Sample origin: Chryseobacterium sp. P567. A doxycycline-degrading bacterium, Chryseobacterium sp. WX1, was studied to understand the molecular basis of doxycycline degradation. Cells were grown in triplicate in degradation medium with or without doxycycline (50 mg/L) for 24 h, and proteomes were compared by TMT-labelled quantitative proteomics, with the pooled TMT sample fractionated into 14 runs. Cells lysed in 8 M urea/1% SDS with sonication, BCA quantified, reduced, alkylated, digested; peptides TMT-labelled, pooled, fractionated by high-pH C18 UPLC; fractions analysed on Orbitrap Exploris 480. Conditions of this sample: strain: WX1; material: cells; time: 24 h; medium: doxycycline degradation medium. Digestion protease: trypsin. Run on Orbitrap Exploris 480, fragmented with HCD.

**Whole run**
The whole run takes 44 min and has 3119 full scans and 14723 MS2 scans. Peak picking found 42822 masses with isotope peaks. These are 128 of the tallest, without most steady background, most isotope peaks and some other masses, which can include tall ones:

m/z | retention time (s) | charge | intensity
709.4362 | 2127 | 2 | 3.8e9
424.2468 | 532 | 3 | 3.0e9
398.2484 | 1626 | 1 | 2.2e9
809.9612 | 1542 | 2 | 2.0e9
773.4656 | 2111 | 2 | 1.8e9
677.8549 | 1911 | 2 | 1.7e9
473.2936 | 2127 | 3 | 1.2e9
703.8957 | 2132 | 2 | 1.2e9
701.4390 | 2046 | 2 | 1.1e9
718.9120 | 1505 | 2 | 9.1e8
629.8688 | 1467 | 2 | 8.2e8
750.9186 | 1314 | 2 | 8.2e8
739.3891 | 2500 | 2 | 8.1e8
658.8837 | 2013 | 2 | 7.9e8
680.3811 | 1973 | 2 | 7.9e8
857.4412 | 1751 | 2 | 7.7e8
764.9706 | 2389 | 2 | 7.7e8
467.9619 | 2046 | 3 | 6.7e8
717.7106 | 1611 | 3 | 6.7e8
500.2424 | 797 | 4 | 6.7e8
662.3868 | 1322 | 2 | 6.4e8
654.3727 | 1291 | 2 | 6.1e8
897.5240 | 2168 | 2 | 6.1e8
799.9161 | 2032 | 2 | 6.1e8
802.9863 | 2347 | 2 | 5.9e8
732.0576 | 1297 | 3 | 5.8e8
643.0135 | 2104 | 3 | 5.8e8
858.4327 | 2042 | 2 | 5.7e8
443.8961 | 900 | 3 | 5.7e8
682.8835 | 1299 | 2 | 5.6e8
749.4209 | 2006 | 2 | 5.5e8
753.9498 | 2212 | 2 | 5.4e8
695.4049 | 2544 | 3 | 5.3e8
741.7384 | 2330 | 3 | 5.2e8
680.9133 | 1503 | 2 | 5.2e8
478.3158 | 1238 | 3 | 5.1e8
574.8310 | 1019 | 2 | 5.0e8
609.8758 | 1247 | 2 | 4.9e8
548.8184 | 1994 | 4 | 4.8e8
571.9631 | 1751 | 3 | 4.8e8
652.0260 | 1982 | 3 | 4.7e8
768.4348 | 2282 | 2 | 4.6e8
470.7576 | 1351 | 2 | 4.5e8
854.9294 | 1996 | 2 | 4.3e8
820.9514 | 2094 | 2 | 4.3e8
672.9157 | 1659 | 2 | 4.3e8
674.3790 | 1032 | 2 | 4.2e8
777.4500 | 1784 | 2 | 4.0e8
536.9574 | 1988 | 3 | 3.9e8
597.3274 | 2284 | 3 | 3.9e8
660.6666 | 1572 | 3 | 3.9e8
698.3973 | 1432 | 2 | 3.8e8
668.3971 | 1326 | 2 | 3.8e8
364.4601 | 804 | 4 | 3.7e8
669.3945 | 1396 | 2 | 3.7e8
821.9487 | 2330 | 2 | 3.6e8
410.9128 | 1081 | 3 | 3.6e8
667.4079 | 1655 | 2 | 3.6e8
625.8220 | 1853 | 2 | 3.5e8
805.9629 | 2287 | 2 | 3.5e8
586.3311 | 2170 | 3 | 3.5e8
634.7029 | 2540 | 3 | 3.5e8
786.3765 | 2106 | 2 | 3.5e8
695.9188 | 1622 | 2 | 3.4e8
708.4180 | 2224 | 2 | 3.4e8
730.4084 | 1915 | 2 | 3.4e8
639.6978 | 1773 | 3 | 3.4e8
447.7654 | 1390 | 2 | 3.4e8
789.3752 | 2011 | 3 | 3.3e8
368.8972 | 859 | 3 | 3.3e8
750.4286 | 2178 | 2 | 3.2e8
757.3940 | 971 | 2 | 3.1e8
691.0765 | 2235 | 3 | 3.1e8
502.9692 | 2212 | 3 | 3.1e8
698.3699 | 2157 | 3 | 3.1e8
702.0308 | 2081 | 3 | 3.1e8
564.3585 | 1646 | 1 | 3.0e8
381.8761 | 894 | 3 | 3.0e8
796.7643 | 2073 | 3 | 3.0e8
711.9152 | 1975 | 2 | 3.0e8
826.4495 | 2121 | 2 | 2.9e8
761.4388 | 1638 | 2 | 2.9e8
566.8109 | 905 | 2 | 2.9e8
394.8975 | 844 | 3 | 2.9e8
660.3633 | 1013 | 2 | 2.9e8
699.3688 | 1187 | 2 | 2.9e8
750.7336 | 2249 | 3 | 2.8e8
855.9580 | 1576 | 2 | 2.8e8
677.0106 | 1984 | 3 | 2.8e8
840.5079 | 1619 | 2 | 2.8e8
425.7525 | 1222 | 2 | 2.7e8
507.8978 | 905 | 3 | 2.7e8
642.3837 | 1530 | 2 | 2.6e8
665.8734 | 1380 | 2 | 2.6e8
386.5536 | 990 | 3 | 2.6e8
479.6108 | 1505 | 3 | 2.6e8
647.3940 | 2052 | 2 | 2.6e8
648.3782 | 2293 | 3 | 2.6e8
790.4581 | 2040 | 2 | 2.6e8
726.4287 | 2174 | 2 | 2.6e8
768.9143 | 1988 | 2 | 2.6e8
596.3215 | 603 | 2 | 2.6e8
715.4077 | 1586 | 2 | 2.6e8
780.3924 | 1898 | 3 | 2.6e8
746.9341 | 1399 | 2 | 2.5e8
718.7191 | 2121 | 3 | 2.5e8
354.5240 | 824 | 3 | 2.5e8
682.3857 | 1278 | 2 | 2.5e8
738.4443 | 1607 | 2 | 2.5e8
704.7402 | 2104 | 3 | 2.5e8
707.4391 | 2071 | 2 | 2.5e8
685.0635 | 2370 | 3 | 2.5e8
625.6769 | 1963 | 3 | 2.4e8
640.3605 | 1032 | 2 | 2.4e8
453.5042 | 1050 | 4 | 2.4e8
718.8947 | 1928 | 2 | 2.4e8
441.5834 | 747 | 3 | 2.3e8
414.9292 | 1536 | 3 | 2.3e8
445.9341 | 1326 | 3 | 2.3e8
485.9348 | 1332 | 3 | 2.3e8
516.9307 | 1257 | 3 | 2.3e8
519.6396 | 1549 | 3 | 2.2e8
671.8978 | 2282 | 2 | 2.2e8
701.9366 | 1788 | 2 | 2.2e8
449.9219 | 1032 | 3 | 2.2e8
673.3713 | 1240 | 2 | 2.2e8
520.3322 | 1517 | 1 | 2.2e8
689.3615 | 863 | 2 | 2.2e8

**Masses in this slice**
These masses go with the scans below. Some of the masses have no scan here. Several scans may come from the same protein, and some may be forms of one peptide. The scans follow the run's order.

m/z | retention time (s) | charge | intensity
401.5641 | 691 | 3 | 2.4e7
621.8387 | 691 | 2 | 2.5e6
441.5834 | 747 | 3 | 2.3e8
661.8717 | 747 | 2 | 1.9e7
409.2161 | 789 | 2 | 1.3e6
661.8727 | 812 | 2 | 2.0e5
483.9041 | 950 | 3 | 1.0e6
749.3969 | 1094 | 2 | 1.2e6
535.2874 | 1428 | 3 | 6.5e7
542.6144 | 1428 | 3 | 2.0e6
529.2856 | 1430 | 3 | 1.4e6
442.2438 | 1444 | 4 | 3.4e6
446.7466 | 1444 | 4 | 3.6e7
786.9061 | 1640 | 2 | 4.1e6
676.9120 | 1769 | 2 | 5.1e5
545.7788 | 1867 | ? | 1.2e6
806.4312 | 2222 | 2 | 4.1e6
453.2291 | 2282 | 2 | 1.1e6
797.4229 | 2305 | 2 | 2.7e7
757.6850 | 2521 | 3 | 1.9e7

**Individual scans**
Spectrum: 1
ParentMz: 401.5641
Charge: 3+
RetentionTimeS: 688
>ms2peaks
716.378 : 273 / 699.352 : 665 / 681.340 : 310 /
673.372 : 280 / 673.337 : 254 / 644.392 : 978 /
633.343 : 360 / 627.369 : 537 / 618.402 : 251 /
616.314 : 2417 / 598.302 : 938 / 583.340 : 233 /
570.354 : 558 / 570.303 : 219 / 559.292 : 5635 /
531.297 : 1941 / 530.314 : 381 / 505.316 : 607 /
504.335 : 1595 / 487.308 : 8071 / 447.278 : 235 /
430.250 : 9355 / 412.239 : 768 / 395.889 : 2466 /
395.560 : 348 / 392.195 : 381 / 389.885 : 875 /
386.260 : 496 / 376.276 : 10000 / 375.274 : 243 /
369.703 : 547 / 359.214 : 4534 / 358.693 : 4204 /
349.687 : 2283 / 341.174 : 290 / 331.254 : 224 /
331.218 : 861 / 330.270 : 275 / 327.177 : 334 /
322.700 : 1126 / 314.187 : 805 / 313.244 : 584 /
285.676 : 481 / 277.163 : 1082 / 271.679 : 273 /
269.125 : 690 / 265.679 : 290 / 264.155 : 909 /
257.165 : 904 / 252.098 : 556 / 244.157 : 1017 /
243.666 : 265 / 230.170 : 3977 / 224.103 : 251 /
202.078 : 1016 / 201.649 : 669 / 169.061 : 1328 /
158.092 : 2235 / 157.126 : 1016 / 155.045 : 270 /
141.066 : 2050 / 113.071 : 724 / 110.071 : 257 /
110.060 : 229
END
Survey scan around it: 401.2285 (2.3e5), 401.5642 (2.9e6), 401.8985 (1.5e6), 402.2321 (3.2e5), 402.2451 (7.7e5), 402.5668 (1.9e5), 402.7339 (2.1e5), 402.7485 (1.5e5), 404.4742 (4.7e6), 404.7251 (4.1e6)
Annotated peaks: 113.071 [internal GT[-18.0106]-CO] | 141.066 [internal GT[-18.0106]] | 230.170 [cleaved tag] | 244.157 [y2-NH3++] | 269.125 [internal GT[-18.0106]Q] | 285.676 [y3-NH3++] | 314.187 [y4-NH3++] | 322.700 [y4++] | 331.218 [a1] | 359.214 [b1] | 376.276 [y1] | 395.560 [precursor-H2O+++] | 395.889 [precursor-NH3+++] | 412.239 [b2-H2O] | 430.250 [b2] | 487.308 [y2-NH3] | 504.335 [y2] | 531.297 [a3] | 559.292 [b3] | 598.302 [b4-H2O] | 616.314 [b4] | 627.369 [y4-NH3] | 644.392 [y4] | 681.340 [b5-H2O] | 699.352 [b5]
What it could be:
* [+229.1629]-EAEGT[-18.0106]QK[+229.1629]: 0.90
Protein: Phospho-sugar mutase (EG352_04050, A0AAD0YTC9, Chryseobacterium indologenes)

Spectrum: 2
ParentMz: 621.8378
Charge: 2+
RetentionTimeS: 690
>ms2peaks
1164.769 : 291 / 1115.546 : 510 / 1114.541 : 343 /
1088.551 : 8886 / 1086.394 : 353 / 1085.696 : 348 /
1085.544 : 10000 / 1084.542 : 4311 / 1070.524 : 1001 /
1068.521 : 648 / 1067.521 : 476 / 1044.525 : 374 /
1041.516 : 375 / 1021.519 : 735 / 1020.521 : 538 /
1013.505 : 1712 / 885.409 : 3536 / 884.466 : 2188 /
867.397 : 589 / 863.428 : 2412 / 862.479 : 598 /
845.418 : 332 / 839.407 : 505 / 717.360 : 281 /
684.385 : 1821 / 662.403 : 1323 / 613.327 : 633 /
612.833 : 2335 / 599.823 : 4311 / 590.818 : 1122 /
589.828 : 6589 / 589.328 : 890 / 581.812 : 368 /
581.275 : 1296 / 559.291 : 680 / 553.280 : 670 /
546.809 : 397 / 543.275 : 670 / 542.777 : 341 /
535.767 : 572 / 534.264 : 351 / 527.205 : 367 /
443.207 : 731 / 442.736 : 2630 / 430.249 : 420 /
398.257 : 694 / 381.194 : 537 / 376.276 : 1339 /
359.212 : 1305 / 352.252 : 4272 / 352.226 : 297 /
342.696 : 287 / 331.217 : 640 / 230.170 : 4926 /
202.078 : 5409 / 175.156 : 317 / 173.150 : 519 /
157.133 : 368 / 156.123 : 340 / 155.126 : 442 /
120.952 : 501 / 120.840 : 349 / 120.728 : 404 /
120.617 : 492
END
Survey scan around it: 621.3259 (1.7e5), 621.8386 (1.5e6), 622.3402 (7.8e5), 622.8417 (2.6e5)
Annotated peaks: nothing assigned
What it could be: no peptide assigned

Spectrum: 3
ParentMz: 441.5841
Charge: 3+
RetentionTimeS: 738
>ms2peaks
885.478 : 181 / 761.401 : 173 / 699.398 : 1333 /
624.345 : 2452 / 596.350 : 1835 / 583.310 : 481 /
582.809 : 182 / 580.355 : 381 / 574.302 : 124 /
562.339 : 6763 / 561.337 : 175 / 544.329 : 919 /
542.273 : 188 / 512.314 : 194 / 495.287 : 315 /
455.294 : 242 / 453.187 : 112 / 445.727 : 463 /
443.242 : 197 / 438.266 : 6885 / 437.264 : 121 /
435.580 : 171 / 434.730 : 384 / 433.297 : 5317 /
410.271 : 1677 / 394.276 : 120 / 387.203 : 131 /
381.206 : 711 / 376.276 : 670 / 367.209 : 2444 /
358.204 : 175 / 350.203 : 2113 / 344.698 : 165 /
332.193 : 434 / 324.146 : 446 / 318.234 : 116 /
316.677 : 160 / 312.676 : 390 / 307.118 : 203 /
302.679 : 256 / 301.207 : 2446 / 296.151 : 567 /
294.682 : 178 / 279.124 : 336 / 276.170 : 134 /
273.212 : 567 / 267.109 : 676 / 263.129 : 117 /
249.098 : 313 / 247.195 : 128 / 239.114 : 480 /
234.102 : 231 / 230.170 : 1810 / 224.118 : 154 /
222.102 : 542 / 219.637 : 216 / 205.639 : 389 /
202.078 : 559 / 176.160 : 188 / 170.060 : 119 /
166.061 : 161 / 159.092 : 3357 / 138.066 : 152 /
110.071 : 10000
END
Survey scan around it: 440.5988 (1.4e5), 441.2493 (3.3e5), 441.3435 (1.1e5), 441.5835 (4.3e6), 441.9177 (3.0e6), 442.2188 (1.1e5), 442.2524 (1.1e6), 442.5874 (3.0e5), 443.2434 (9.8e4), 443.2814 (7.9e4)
Annotated peaks: 110.071 [immonium H] | 159.092 [immonium W] | 219.637 [b2++] | 230.170 [cleaved tag] | 239.114 [internal HE-CO] | 249.098 [internal HE-H2O] | 267.109 [internal HE] | 273.212 [a1] | 296.151 [internal HW-CO] | 301.207 [b1] | 312.676 [b3++] | 324.146 [internal HW] | 350.203 [y4++] | 376.276 [y1] | 381.206 [b4++] | 410.271 [a2] | 433.297 [y2] | 434.730 [y5-NH3++] | 435.580 [precursor-H2O+++] | 438.266 [b2] | 443.242 [y5++] | 445.727 [b5++] | 453.187 [internal WHE] | 544.329 [y3-H2O] | 562.339 [y3] | 596.350 [a3] | 624.345 [b3] | 699.398 [y4] | 761.401 [b4] | 885.478 [y5]
What it could be:
* [+229.1629]-AHWHEGK[+229.1629]: 0.99
Protein: Large ribosomal subunit protein bL32 (rpmF, A0A0N1KR88, Chryseobacterium indologenes)

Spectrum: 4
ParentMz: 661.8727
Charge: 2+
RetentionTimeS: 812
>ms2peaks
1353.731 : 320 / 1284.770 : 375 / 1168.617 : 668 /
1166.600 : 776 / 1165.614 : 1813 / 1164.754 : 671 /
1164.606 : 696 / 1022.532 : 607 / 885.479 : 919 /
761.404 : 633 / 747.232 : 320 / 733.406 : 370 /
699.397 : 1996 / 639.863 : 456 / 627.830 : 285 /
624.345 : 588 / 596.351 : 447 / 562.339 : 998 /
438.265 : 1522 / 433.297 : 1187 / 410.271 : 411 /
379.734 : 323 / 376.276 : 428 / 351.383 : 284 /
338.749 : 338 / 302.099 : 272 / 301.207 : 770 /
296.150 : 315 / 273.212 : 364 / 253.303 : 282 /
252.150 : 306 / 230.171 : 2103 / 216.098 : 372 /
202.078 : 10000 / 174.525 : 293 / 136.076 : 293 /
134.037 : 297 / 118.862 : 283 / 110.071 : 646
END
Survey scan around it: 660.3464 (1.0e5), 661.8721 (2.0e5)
Same neutral mass as scan 3, in a different charge state. Shared peaks include scan 3's b2, b3, b4, y1, y2, y3, y4 and y5.
Annotated peaks: 110.071 [immonium H] | 230.171 [cleaved tag] | 273.212 [a1] | 301.207 [b1] | 376.276 [y1] | 410.271 [a2] | 433.297 [y2] | 438.265 [b2] | 562.339 [y3] | 596.351 [a3] | 624.345 [b3] | 699.397 [y4] | 733.406 [a4] | 761.404 [b4] | 885.479 [y5] | 1022.532 [y6]
What it could be:
* [+229.1629]-AHWHEGK[+229.1629]: 0.99
Protein: Large ribosomal subunit protein bL32 (rpmF, A0A0N1KR88, Chryseobacterium indologenes)

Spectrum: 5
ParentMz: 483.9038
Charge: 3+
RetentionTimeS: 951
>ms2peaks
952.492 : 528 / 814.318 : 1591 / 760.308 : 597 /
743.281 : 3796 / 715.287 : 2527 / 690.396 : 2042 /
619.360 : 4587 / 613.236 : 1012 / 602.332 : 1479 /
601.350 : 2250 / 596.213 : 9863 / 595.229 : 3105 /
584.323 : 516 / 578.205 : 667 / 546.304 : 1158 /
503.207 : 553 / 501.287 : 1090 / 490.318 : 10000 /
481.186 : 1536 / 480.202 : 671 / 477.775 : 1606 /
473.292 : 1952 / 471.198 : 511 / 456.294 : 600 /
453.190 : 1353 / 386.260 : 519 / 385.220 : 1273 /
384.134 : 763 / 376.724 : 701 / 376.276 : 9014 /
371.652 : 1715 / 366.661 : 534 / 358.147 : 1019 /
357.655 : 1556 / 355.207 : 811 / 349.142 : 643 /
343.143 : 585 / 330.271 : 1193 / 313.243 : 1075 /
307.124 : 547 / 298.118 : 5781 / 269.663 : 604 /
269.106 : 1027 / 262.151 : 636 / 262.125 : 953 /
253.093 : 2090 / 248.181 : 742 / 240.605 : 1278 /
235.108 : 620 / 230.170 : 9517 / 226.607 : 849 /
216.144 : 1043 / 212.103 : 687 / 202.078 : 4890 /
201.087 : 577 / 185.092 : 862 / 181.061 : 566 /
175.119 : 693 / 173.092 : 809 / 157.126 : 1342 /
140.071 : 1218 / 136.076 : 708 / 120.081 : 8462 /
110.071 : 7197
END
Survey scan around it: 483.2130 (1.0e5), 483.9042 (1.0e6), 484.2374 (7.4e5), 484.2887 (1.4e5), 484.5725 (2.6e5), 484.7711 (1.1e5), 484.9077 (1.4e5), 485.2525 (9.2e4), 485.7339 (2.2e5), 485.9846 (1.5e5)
Annotated peaks: 110.071 [immonium H] | 120.081 [immonium F] | 173.092 [internal AE-CO] | 201.087 [internal AE] | 212.103 [b2-H2O] | 230.170 [cleaved tag] | 240.605 [b4-H2O++] | 253.093 [internal HD] | 269.106 [internal MH] | 298.118 [b5-H2O++] | 307.124 [b5++] | 343.143 [b3-H2O] | 371.652 [b6-H2O++] | 376.276 [y1] | 384.134 [internal MHD] | 471.198 [internal HDFA] | 473.292 [y2-NH3] | 480.202 [b4-H2O] | 481.186 [b4-NH3] | 490.318 [y2] | 595.229 [b5-H2O] | 596.213 [b5-NH3] | 601.350 [y3-H2O] | 602.332 [y3-NH3] | 613.236 [b5] | 619.360 [y3] | 690.396 [y4] | 743.281 [b6-NH3] | 760.308 [b6] | 814.318 [b7-NH3] | 952.492 [y6]
What it could be:
* QTMHDFAENK[+229.1629]: 0.99
Protein: Glutamate--tRNA ligase (gltX, A0AAD1DV95, Chryseobacterium indologenes)

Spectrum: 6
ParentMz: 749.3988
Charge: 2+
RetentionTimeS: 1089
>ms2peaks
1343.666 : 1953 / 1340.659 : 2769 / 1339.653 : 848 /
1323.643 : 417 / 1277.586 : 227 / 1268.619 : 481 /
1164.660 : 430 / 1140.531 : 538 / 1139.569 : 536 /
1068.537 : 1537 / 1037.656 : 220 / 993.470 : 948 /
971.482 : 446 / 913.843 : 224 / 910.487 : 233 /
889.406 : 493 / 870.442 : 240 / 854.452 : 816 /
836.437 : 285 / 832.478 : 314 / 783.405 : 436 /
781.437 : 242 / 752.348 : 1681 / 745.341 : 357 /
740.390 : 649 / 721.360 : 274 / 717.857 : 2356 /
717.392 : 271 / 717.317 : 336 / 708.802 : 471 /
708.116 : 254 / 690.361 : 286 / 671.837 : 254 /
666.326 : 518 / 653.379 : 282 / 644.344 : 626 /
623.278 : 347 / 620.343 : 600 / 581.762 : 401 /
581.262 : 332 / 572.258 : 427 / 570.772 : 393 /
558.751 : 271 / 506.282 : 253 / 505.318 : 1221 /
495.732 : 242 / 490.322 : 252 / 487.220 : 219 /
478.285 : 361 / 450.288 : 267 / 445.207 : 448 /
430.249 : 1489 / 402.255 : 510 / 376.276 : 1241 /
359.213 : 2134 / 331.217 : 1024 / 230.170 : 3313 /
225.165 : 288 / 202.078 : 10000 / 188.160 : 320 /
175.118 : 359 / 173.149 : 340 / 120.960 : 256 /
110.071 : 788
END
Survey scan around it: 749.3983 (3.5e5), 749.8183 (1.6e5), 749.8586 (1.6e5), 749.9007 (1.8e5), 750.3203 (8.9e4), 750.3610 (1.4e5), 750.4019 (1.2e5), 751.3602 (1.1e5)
Annotated peaks: 230.170 [cleaved tag] | 331.217 [a1] | 359.213 [b1] | 376.276 [y1] | 402.255 [a2] | 430.249 [b2] | 505.318 [y2] | 620.343 [y3] | 740.390 [precursor-H2O++] | 783.405 [y4] | 870.442 [y5] | 971.482 [y6] | 993.470 [b7] | 1068.537 [y7] | 1139.569 [y8]
What it could be:
* [+229.1629]-EAPTSYDEK[+229.1629]: 0.99
Protein: Glutamate--tRNA ligase (gltX, A0AAD1DV95, Chryseobacterium indologenes)

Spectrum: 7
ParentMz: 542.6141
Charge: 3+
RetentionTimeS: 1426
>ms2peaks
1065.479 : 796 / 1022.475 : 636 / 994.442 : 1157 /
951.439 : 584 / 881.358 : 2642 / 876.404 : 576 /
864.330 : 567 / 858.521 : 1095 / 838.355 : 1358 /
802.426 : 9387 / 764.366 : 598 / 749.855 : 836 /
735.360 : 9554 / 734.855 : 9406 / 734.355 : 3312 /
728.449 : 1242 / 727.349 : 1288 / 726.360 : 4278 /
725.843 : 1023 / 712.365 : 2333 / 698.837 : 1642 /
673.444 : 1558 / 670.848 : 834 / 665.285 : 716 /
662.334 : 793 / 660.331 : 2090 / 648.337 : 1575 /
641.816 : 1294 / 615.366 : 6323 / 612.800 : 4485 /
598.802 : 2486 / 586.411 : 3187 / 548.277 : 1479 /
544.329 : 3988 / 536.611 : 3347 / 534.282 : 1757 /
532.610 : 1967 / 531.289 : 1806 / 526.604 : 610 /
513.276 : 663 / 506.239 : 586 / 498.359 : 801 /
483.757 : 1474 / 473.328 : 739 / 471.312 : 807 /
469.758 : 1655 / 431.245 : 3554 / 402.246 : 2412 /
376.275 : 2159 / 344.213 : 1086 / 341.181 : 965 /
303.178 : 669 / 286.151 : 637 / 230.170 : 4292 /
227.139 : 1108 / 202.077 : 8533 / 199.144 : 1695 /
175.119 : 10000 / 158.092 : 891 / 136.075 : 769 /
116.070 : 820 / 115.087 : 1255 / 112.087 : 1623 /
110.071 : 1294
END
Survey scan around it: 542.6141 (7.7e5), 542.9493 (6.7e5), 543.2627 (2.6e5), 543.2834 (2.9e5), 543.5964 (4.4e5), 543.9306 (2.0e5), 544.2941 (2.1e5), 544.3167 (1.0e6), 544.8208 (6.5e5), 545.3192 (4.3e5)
Annotated peaks: 112.087 [immonium R-NH3] | 158.092 [y1-NH3] | 175.119 [y1] | 230.170 [cleaved tag] | 286.151 [y2-NH3] | 303.178 [y2] | 344.213 [b1] | 402.246 [y3] | 431.245 [b2] | 506.239 [y8++] | 513.276 [y4-H2O] | 531.289 [y4] | 536.611 [precursor-H2O+++] | 544.329 [b3] | 615.366 [b4] | 641.816 [y11++] | 660.331 [y5] | 728.449 [b5] | 881.358 [y7-NH3] | 994.442 [y8-NH3] | 1065.479 [y9-NH3]
What it could be:
* [+229.1629]-NSLALSEEEVQR and a sodium ion in place of a proton (+21.982 Da), position not fixed by the fragments: 0.45
* [+229.1629]-NSIALSEEEVQR with a sodium ion in place of a proton (+21.982 Da) (unlocalised): 0.45
The sequence fits with Ile and with Leu.
Protein: a variant or close relative of Glutamate--tRNA ligase (gltX, A0AAD1DV95, Chryseobacterium indologenes)

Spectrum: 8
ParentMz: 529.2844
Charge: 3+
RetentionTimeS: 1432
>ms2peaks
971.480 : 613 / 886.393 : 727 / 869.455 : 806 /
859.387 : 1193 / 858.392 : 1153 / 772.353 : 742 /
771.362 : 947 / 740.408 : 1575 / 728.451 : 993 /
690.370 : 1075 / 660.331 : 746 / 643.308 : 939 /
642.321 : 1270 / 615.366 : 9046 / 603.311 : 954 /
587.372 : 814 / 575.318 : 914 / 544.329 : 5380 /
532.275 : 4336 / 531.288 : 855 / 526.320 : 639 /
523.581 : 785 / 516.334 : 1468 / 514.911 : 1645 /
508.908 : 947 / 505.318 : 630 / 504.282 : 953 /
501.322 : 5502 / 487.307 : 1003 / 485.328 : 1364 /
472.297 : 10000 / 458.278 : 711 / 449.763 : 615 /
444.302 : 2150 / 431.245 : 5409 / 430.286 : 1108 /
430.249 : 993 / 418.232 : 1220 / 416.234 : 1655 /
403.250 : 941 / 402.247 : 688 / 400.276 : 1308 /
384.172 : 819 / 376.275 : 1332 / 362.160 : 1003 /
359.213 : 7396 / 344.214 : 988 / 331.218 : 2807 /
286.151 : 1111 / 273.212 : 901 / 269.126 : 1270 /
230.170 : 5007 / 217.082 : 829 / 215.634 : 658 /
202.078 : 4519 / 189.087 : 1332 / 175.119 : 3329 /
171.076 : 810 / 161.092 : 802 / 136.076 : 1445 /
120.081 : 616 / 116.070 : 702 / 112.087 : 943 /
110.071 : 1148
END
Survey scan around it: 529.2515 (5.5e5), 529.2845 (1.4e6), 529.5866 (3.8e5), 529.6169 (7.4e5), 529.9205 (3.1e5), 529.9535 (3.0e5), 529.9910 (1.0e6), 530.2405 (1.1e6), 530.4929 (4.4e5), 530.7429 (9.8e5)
Annotated peaks: 112.087 [immonium R-NH3] | 175.119 [y1] | 230.170 [cleaved tag] | 286.151 [y2-NH3] | 344.214 [b1] | 402.247 [y3] | 403.250 [a2] | 431.245 [b2] | 516.334 [a3] | 526.320 [b3-H2O] | 531.288 [y4] | 544.329 [b3] | 587.372 [a4] | 615.366 [b4] | 642.321 [y5-H2O] | 643.308 [y5-NH3] | 660.331 [y5] | 728.451 [b5] | 771.362 [y6-H2O] | 772.353 [y6-NH3] | 858.392 [y7] | 971.480 [y8]
What it could be:
* [+229.1629]-NSLALS[-18.0106]EEEVQR: 0.55
* [+229.1629]-NSLALSE[-18.0106]EEVQR: 0.25
Positional isomers that this scan does not fully resolve.
Protein: a variant or close relative of Glutamate--tRNA ligase (gltX, A0AAD1DV95, Chryseobacterium indologenes)

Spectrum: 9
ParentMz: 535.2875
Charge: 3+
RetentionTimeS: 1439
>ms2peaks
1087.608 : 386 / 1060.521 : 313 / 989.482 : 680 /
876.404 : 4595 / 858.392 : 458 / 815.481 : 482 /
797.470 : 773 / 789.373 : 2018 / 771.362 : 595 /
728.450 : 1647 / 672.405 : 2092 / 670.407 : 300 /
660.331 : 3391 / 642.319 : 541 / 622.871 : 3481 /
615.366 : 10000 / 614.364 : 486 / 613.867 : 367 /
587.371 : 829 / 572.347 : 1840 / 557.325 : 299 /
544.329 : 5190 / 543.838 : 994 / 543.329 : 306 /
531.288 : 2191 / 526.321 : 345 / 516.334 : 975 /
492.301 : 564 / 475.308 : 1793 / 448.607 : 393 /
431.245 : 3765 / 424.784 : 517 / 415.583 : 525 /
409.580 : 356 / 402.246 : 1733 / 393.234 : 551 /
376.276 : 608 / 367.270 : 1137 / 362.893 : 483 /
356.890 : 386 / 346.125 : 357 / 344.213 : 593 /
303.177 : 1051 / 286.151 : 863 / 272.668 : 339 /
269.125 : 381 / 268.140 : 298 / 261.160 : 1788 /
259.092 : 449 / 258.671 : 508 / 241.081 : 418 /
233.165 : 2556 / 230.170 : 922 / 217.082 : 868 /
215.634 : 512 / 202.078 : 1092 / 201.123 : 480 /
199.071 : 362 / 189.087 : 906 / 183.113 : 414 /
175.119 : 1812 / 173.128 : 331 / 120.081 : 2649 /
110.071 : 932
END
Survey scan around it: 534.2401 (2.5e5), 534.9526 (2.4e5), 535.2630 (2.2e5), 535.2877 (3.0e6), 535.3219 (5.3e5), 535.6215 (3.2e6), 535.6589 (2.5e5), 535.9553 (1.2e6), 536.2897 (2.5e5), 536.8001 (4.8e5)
Annotated peaks: 173.128 [internal SI-CO] | 175.119 [y1] | 183.113 [internal SI-H2O] | 189.087 [internal SE-CO] | 199.071 [internal SE-H2O] | 201.123 [internal SI] | 217.082 [internal SE] | 230.170 [cleaved tag] | 241.081 [internal EE-H2O] | 259.092 [internal EE] | 286.151 [y2-NH3] | 303.177 [y2] | 344.213 [b1] | 346.125 [internal SEE] | 402.246 [y3] | 431.245 [b2] | 516.334 [a3] | 526.321 [b3-H2O] | 531.288 [y4] | 544.329 [b3] | 587.371 [a4] | 615.366 [b4] | 642.319 [y5-H2O] | 660.331 [y5] | 728.450 [b5] | 771.362 [y6-H2O] | 789.373 [y6] | 797.470 [b6-H2O] | 815.481 [b6] | 858.392 [y7-H2O] | 876.404 [y7] | 989.482 [y8] | 1060.521 [y9]
What it could be:
* [+229.1629]-NSIALSEEEVQR: 0.65
* [+229.1629]-NSLALSEEEVQR: 0.35
The sequence fits with Ile and with Leu.
Protein: a variant or close relative of Glutamate--tRNA ligase (gltX, A0AAD1DV95, Chryseobacterium indologenes)

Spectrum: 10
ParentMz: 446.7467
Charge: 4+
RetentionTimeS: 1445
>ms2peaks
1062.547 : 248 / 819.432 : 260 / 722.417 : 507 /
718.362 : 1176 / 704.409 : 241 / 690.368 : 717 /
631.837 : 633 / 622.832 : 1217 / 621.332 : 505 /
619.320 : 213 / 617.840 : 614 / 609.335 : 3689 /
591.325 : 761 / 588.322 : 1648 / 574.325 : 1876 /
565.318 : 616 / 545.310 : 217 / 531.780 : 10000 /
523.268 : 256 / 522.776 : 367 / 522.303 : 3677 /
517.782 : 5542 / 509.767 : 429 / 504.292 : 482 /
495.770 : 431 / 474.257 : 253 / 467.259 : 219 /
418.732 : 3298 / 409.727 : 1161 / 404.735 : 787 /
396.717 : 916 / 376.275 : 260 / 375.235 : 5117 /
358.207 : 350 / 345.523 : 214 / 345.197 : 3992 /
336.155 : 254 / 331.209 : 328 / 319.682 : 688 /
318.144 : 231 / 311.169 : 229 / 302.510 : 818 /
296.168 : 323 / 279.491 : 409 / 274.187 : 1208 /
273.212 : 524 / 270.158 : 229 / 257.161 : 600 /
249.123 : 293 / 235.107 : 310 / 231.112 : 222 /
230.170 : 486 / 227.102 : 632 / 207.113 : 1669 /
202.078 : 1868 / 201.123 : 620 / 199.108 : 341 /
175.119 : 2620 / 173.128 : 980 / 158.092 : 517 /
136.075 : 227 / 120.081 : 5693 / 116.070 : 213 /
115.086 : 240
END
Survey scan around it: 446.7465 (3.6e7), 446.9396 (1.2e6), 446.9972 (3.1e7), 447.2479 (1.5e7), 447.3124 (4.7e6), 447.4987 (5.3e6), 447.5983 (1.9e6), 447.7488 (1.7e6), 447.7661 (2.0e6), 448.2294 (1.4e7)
Annotated peaks: 120.081 [immonium F] | 158.092 [y1-NH3] | 173.128 [internal LS-CO] | 175.119 [y1] | 199.108 [internal PT] | 201.123 [internal LS] | 207.113 [internal SF-CO] | 227.102 [internal PE] | 230.170 [cleaved tag] | 231.112 [internal FT-H2O] | 235.107 [internal SF] | 249.123 [internal FT] | 257.161 [y2-NH3] | 274.187 [y2] | 279.491 [b5+++] | 296.168 [y5-H2O++] | 311.169 [b3-NH3++] | 318.144 [internal SFT-H2O] | 319.682 [b3++] | 336.155 [internal SFT] | 345.197 [b1] | 358.207 [y3-NH3] | 375.235 [y3] | 409.727 [b5-H2O++] | 418.732 [b5++] | 467.259 [b6++] | 504.292 [y4-H2O] | 522.303 [y4] | 522.776 [b7-H2O++] | 523.268 [b7-NH3++] | 531.780 [b7++] | 588.322 [b8++] | 591.325 [y5-H2O] | 609.335 [y5] | 621.332 [b3-NH3] | 622.832 [b9-H2O++] | 631.837 [b9++] | 704.409 [y6-H2O] | 722.417 [y6] | 819.432 [b5-NH3] | 1062.547 [b7]
What it could be:
* [+229.1629]-DHRPTPELSFTVR: 0.99
Protein: Phospho-sugar mutase (EG352_04050, A0AAD0YTC9, Chryseobacterium indologenes)

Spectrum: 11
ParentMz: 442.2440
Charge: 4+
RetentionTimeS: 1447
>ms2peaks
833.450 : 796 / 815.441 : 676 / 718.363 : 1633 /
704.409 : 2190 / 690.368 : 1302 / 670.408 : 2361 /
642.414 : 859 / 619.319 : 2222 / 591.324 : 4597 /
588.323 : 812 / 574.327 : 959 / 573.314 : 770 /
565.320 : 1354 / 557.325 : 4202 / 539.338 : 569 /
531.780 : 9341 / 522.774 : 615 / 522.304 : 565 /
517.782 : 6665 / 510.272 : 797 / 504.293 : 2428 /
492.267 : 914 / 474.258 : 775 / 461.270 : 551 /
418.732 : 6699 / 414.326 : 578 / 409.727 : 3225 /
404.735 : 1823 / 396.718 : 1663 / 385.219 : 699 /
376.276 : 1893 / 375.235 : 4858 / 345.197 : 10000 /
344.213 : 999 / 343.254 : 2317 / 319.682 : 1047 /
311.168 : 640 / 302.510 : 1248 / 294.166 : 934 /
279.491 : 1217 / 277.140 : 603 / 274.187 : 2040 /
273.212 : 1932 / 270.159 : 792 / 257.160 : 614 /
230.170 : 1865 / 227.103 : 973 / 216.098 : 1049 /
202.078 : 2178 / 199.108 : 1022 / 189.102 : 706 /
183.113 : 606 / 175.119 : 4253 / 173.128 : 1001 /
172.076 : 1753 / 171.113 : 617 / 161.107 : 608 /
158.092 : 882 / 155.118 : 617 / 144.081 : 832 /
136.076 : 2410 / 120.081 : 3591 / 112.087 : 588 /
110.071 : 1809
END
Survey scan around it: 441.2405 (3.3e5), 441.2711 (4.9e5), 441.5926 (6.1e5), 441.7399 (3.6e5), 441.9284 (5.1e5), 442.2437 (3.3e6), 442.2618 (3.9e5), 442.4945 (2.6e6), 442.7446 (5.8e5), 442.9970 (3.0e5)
Relative to scan 10, the neutral mass is about 18.01 Da lighter. Shared peaks include scan 10's b5++, b5+++, b7++, b8++, y1, y2, y3 and y4. Moved by the same mass: scan 10's y5 to 591.324, y6 to 704.409.
Annotated peaks: 110.071 [immonium H] | 112.087 [immonium R-NH3] | 120.081 [immonium F] | 155.118 [internal LS[-18.0106]-CO] | 158.092 [y1-NH3] | 171.113 [internal PT-CO] | 175.119 [y1] | 183.113 [internal LS[-18.0106]] | 199.108 [internal PT] | 227.103 [internal PE] | 230.170 [cleaved tag] | 257.160 [y2-NH3] | 274.187 [y2] | 279.491 [b5+++] | 294.166 [internal HR] | 311.168 [b3-NH3++] | 319.682 [b3++] | 345.197 [b1] | 375.235 [y3] | 409.727 [b5-H2O++] | 418.732 [b5++] | 492.267 [internal HRPT] | 504.293 [y4-H2O] | 522.304 [y4] | 522.774 [b7-H2O++] | 531.780 [b7++] | 573.314 [y5-H2O] | 588.323 [b8++] | 591.324 [y5] | 704.409 [y6] | 815.441 [y7-H2O] | 833.450 [y7]
What it could be:
* [+229.1629]-DHRPTPELS[-18.0106]FTVR: 0.80
* [+229.1629]-DHRPTPELSFT[-18.0106]VR: 0.10
Positional isomers that this scan does not fully resolve.
Protein: Phospho-sugar mutase (EG352_04050, A0AAD0YTC9, Chryseobacterium indologenes)

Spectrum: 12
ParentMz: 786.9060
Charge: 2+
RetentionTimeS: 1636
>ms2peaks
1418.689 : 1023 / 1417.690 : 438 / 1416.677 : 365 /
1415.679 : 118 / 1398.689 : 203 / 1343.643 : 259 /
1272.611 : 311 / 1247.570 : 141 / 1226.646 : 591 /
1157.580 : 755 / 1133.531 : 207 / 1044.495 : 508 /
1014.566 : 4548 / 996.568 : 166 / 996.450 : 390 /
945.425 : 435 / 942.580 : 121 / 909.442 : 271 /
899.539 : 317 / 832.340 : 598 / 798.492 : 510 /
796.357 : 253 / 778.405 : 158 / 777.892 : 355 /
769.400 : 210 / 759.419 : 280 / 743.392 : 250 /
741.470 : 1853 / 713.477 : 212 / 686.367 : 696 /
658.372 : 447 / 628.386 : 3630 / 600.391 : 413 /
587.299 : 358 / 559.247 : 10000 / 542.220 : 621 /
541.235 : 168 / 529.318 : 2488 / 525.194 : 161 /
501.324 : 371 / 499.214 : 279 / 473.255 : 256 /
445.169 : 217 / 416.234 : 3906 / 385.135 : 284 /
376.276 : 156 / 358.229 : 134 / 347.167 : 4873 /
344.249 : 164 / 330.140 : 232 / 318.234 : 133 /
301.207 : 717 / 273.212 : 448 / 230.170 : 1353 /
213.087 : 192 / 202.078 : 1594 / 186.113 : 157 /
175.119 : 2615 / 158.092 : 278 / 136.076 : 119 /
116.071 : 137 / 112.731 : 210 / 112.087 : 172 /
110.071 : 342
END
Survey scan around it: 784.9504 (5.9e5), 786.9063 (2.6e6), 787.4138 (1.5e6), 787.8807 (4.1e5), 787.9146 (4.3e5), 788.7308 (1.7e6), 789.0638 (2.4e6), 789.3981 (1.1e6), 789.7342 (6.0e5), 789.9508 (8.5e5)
Annotated peaks: 112.087 [immonium R-NH3] | 158.092 [y1-NH3] | 175.119 [y1] | 213.087 [internal DP] | 230.170 [cleaved tag] | 273.212 [a1] | 301.207 [b1] | 330.140 [y3-NH3] | 347.167 [y3] | 385.135 [internal DPDG] | 416.234 [b2] | 445.169 [y4-NH3] | 501.324 [a3] | 529.318 [b3] | 541.235 [y5-H2O] | 542.220 [y5-NH3] | 559.247 [y5] | 600.391 [a4] | 628.386 [b4] | 713.477 [a5] | 741.470 [b5] | 798.492 [b6] | 832.340 [y8] | 899.539 [b7] | 945.425 [y9] | 1014.566 [b8] | 1044.495 [y10] | 1157.580 [y11] | 1226.646 [b10] | 1272.611 [y12] | 1398.689 [b12]
What it could be:
* [+229.1629]-ADIVIGTDPDGDR: 0.99
Protein: Phospho-sugar mutase (EG352_04050, A0AAD0YTC9, Chryseobacterium indologenes)

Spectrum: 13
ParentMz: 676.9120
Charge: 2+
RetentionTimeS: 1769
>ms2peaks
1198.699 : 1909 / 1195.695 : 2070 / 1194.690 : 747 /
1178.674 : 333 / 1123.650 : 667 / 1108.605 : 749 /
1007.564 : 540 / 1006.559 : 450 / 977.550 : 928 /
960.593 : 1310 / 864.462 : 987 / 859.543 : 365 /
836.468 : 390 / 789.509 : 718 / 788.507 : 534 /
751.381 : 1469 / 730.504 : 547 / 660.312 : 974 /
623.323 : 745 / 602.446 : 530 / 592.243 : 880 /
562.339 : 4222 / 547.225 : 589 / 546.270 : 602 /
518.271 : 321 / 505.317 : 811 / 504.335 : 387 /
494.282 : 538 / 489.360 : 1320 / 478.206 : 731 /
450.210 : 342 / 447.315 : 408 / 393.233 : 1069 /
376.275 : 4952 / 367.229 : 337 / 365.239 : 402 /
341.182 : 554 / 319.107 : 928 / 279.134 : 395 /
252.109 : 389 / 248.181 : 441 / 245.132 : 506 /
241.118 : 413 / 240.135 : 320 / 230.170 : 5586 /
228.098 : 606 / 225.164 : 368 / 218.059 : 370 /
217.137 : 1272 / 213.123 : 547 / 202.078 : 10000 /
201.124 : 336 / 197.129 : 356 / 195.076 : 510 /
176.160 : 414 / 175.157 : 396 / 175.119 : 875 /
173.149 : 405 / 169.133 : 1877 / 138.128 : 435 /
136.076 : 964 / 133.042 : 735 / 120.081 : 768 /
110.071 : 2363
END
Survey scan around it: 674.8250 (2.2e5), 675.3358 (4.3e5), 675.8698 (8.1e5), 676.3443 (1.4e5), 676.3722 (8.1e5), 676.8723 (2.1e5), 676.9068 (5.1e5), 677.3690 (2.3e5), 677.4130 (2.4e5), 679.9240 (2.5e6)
Annotated peaks: 136.076 [immonium Y] | 230.170 [cleaved tag] | 365.239 [a1] | 376.275 [y1] | 393.233 [b1] | 489.360 [y2] | 494.282 [b2] | 602.446 [y3] | 623.323 [b3] | 730.504 [y4] | 751.381 [b4] | 836.468 [a5] | 859.543 [y5] | 864.462 [b5] | 960.593 [y6] | 977.550 [b6]
What it could be:
* [+229.1629]-YTEQILK[+229.1629]: 0.90
Protein: Glutamate--tRNA ligase (gltX, A0AAD1DV95, Chryseobacterium indologenes)

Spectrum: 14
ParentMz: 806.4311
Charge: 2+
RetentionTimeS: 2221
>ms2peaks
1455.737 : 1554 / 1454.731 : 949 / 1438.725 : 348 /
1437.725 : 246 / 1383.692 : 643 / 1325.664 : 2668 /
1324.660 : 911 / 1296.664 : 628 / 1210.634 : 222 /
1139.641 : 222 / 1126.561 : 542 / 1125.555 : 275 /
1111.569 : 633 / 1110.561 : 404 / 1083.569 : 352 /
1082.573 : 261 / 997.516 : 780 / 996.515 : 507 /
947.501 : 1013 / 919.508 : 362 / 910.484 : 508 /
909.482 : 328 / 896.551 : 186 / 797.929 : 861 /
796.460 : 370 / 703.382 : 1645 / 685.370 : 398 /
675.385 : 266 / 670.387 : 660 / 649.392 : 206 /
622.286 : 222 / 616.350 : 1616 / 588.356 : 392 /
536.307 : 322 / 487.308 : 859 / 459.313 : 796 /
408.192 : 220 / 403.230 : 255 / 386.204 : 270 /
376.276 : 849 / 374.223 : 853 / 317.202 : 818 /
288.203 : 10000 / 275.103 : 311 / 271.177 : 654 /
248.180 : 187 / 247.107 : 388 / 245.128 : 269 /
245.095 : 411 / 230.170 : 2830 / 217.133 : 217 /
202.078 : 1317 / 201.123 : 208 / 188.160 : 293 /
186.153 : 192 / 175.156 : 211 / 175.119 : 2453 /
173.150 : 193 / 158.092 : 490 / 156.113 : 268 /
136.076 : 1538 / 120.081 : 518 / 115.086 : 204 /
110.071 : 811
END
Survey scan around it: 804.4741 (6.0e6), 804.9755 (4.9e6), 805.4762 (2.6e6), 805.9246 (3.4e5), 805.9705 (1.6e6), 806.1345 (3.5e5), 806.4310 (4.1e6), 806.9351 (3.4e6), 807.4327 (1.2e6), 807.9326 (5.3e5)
Annotated peaks: 120.081 [immonium F] | 136.076 [immonium Y] | 158.092 [y1-NH3] | 175.119 [y1] | 217.133 [internal PF-CO] | 230.170 [cleaved tag] | 245.128 [internal PF] | 271.177 [y2-NH3] | 288.203 [y2] | 317.202 [b1] | 374.223 [b2] | 386.204 [y3-NH3] | 403.230 [y3] | 408.192 [internal PFY] | 459.313 [a3] | 487.308 [b3] | 588.356 [a4] | 616.350 [b4] | 622.286 [internal PFYVD] | 675.385 [a5] | 685.370 [b5-H2O] | 703.382 [b5] | 909.482 [y7] | 919.508 [a7] | 947.501 [b7] | 996.515 [y8] | 1082.573 [a8] | 1083.569 [a8 13C] | 1110.561 [b8] | 1125.555 [y9] | 1296.664 [a10] | 1324.660 [b10]
What it could be:
* [+229.1629]-SGIESPFYVDLR: 0.99
Protein: Orotate phosphoribosyltransferase (pyrE, A0A1Z3W4F0, Chryseobacterium indologenes)

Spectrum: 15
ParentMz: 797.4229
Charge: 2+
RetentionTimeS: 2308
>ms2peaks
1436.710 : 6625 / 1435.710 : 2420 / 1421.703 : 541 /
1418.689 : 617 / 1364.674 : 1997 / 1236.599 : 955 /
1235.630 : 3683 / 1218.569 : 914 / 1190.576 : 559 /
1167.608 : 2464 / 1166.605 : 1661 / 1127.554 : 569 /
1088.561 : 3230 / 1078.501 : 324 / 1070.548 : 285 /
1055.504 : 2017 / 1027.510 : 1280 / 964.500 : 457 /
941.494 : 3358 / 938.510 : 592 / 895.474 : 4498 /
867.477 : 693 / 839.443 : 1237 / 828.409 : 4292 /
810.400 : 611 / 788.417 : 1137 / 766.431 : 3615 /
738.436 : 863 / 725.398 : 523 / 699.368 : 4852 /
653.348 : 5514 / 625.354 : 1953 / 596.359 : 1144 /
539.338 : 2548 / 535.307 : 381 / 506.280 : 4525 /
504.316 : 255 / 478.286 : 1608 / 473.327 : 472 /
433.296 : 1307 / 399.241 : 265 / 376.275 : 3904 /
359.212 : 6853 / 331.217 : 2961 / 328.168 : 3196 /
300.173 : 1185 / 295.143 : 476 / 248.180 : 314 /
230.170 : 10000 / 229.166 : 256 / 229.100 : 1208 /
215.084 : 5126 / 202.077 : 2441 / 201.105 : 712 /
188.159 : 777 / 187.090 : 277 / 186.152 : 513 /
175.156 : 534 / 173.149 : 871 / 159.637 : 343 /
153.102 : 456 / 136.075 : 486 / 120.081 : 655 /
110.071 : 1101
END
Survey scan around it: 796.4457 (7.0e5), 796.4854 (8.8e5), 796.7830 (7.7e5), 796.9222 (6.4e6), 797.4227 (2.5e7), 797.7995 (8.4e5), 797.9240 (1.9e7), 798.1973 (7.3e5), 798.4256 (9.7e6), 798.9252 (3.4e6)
Annotated peaks: 120.081 [immonium F] | 136.075 [immonium Y] | 230.170 [cleaved tag] | 295.143 [internal FF] | 331.217 [a1] | 359.212 [b1] | 376.275 [y1] | 478.286 [a2] | 506.280 [b2] | 539.338 [y2] | 625.354 [a3] | 653.348 [b3] | 699.368 [y3] | 738.436 [a4] | 766.431 [b4] | 788.417 [precursor-H2O++] | 810.400 [y4-H2O] | 828.409 [y4] | 867.477 [a5] | 895.474 [b5] | 941.494 [y5] | 1027.510 [a6] | 1055.504 [b6] | 1070.548 [y6-H2O] | 1088.561 [y6] | 1190.576 [a7] | 1218.569 [b7] | 1235.630 [y7]
What it could be:
* [+229.1629]-EFFLEC[+57.0215]YK[+229.1629]: 0.99
Protein: Orotate phosphoribosyltransferase (pyrE, A0A1Z3W4F0, Chryseobacterium indologenes)

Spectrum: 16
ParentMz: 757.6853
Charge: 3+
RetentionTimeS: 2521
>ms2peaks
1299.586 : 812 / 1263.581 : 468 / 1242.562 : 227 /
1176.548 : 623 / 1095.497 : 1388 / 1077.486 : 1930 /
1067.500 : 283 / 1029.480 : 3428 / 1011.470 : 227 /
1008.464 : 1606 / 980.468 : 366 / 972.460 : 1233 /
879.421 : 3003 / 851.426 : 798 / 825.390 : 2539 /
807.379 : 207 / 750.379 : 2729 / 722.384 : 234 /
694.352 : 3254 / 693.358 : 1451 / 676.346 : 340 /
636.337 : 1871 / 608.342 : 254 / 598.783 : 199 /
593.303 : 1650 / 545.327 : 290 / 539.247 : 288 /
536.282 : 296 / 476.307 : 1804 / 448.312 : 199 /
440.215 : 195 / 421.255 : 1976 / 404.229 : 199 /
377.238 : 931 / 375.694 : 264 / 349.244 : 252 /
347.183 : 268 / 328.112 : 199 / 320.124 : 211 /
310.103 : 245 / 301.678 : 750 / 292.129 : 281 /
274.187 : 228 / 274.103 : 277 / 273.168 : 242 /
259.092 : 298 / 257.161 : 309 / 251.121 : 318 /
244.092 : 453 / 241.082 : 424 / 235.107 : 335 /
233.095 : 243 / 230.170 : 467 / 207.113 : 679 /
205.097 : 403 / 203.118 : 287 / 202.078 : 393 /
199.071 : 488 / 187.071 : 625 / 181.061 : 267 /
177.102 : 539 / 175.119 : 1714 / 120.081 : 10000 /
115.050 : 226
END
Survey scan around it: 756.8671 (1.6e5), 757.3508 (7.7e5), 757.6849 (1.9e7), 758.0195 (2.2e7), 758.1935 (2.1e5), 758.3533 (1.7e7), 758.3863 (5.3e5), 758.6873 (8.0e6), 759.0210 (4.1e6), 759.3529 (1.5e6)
Annotated peaks: 115.050 [internal GG] | 120.081 [immonium F] | 175.119 [y1] | 177.102 [internal FG-CO] | 187.071 [internal GE] | 205.097 [internal FG] | 207.113 [internal SF-CO] | 230.170 [cleaved tag] | 233.095 [internal MT] | 235.107 [internal SF] | 241.082 [internal EE-H2O] | 244.092 [internal GGE] | 257.161 [y2-NH3] | 259.092 [internal EE] | 274.103 [internal TGD] | 274.187 [y2] | 292.129 [internal SFG] | 320.124 [internal GDF] | 349.244 [a1] | 377.238 [b1] | 404.229 [y3-NH3] | 421.255 [y3] | 448.312 [a2] | 476.307 [b2] | 536.282 [y4] | 593.303 [y5] | 608.342 [a3] | 636.337 [b3] | 676.346 [y6-H2O] | 693.358 [b4] | 694.352 [y6] | 722.384 [a5] | 750.379 [b5] | 807.379 [y7-H2O] | 825.390 [y7] | 851.426 [a6] | 879.421 [b6] | 972.460 [y8] | 980.468 [a7] | 1008.464 [b7] | 1011.470 [y9-H2O] | 1029.480 [y9] | 1067.500 [a8] | 1077.486 [b8-H2O] | 1095.497 [b8] | 1176.548 [y10] | 1242.562 [b9] | 1263.581 [y11] | 1299.586 [b10]
What it could be:
* [+229.1629]-FVC[+57.0215]GGEESFGFMTGDFVR: 0.99
Protein: Phospho-sugar mutase (EG352_04050, A0AAD0YTC9, Chryseobacterium indologenes)

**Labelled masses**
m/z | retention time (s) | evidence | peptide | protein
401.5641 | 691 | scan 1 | [+229.1629]-EAEGT[-18.0106]QK[+229.1629] | Phospho-sugar mutase (A0AAD0YTC9)
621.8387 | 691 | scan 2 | unassigned | -
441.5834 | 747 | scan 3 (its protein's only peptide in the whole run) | [+229.1629]-AHWHEGK[+229.1629] | rpmF (rests on one peptide)
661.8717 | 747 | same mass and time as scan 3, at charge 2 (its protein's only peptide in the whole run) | [+229.1629]-AHWHEGK[+229.1629] | rpmF (rests on one peptide)
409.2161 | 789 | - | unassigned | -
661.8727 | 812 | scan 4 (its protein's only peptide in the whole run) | [+229.1629]-AHWHEGK[+229.1629] | rpmF (rests on one peptide)
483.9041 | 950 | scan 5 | QTMHDFAENK[+229.1629] | gltX
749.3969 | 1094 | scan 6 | [+229.1629]-EAPTSYDEK[+229.1629] | gltX
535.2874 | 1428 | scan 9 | [+229.1629]-NSIALSEEEVQR (I or L uncertain) | a variant or close relative of gltX
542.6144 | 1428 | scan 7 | [+229.1629]-NSLALSEEEVQR with a sodium ion in place of a proton (+21.982 Da) (unlocalised) (I or L uncertain) | a variant or close relative of gltX
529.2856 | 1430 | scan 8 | [+229.1629]-NSLALS[-18.0106]EEEVQR (site uncertain) | a variant or close relative of gltX
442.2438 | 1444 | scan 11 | [+229.1629]-DHRPTPELS[-18.0106]FTVR (site uncertain) | Phospho-sugar mutase (A0AAD0YTC9)
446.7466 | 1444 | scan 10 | [+229.1629]-DHRPTPELSFTVR | Phospho-sugar mutase (A0AAD0YTC9)
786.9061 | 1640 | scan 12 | [+229.1629]-ADIVIGTDPDGDR | Phospho-sugar mutase (A0AAD0YTC9)
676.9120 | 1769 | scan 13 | [+229.1629]-YTEQILK[+229.1629] | gltX
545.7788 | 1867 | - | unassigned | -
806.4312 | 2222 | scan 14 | [+229.1629]-SGIESPFYVDLR | pyrE
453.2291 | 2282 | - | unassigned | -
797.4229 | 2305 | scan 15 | [+229.1629]-EFFLEC[+57.0215]YK[+229.1629] | pyrE
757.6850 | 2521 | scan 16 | [+229.1629]-FVC[+57.0215]GGEESFGFMTGDFVR | Phospho-sugar mutase (A0AAD0YTC9)

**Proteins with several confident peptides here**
- Scans 1, 10, 11, 12 and 16: 4 peptides of Phospho-sugar mutase (EG352_04050, A0AAD0YTC9, Chryseobacterium indologenes). These scans cover residues 120-132, 288-300 and 381-405 of its 571 residues.
- Scans 5, 6, 7, 8, 9 and 13: 5 peptides of Glutamate--tRNA ligase (gltX, A0AAD1DV95, Chryseobacterium indologenes) or of its close relatives.
- Scans 14 and 15: 2 peptides of Orotate phosphoribosyltransferase (pyrE, A0A1Z3W4F0, Chryseobacterium indologenes). These scans cover residues 6-13 and 26-37 of its 459 residues.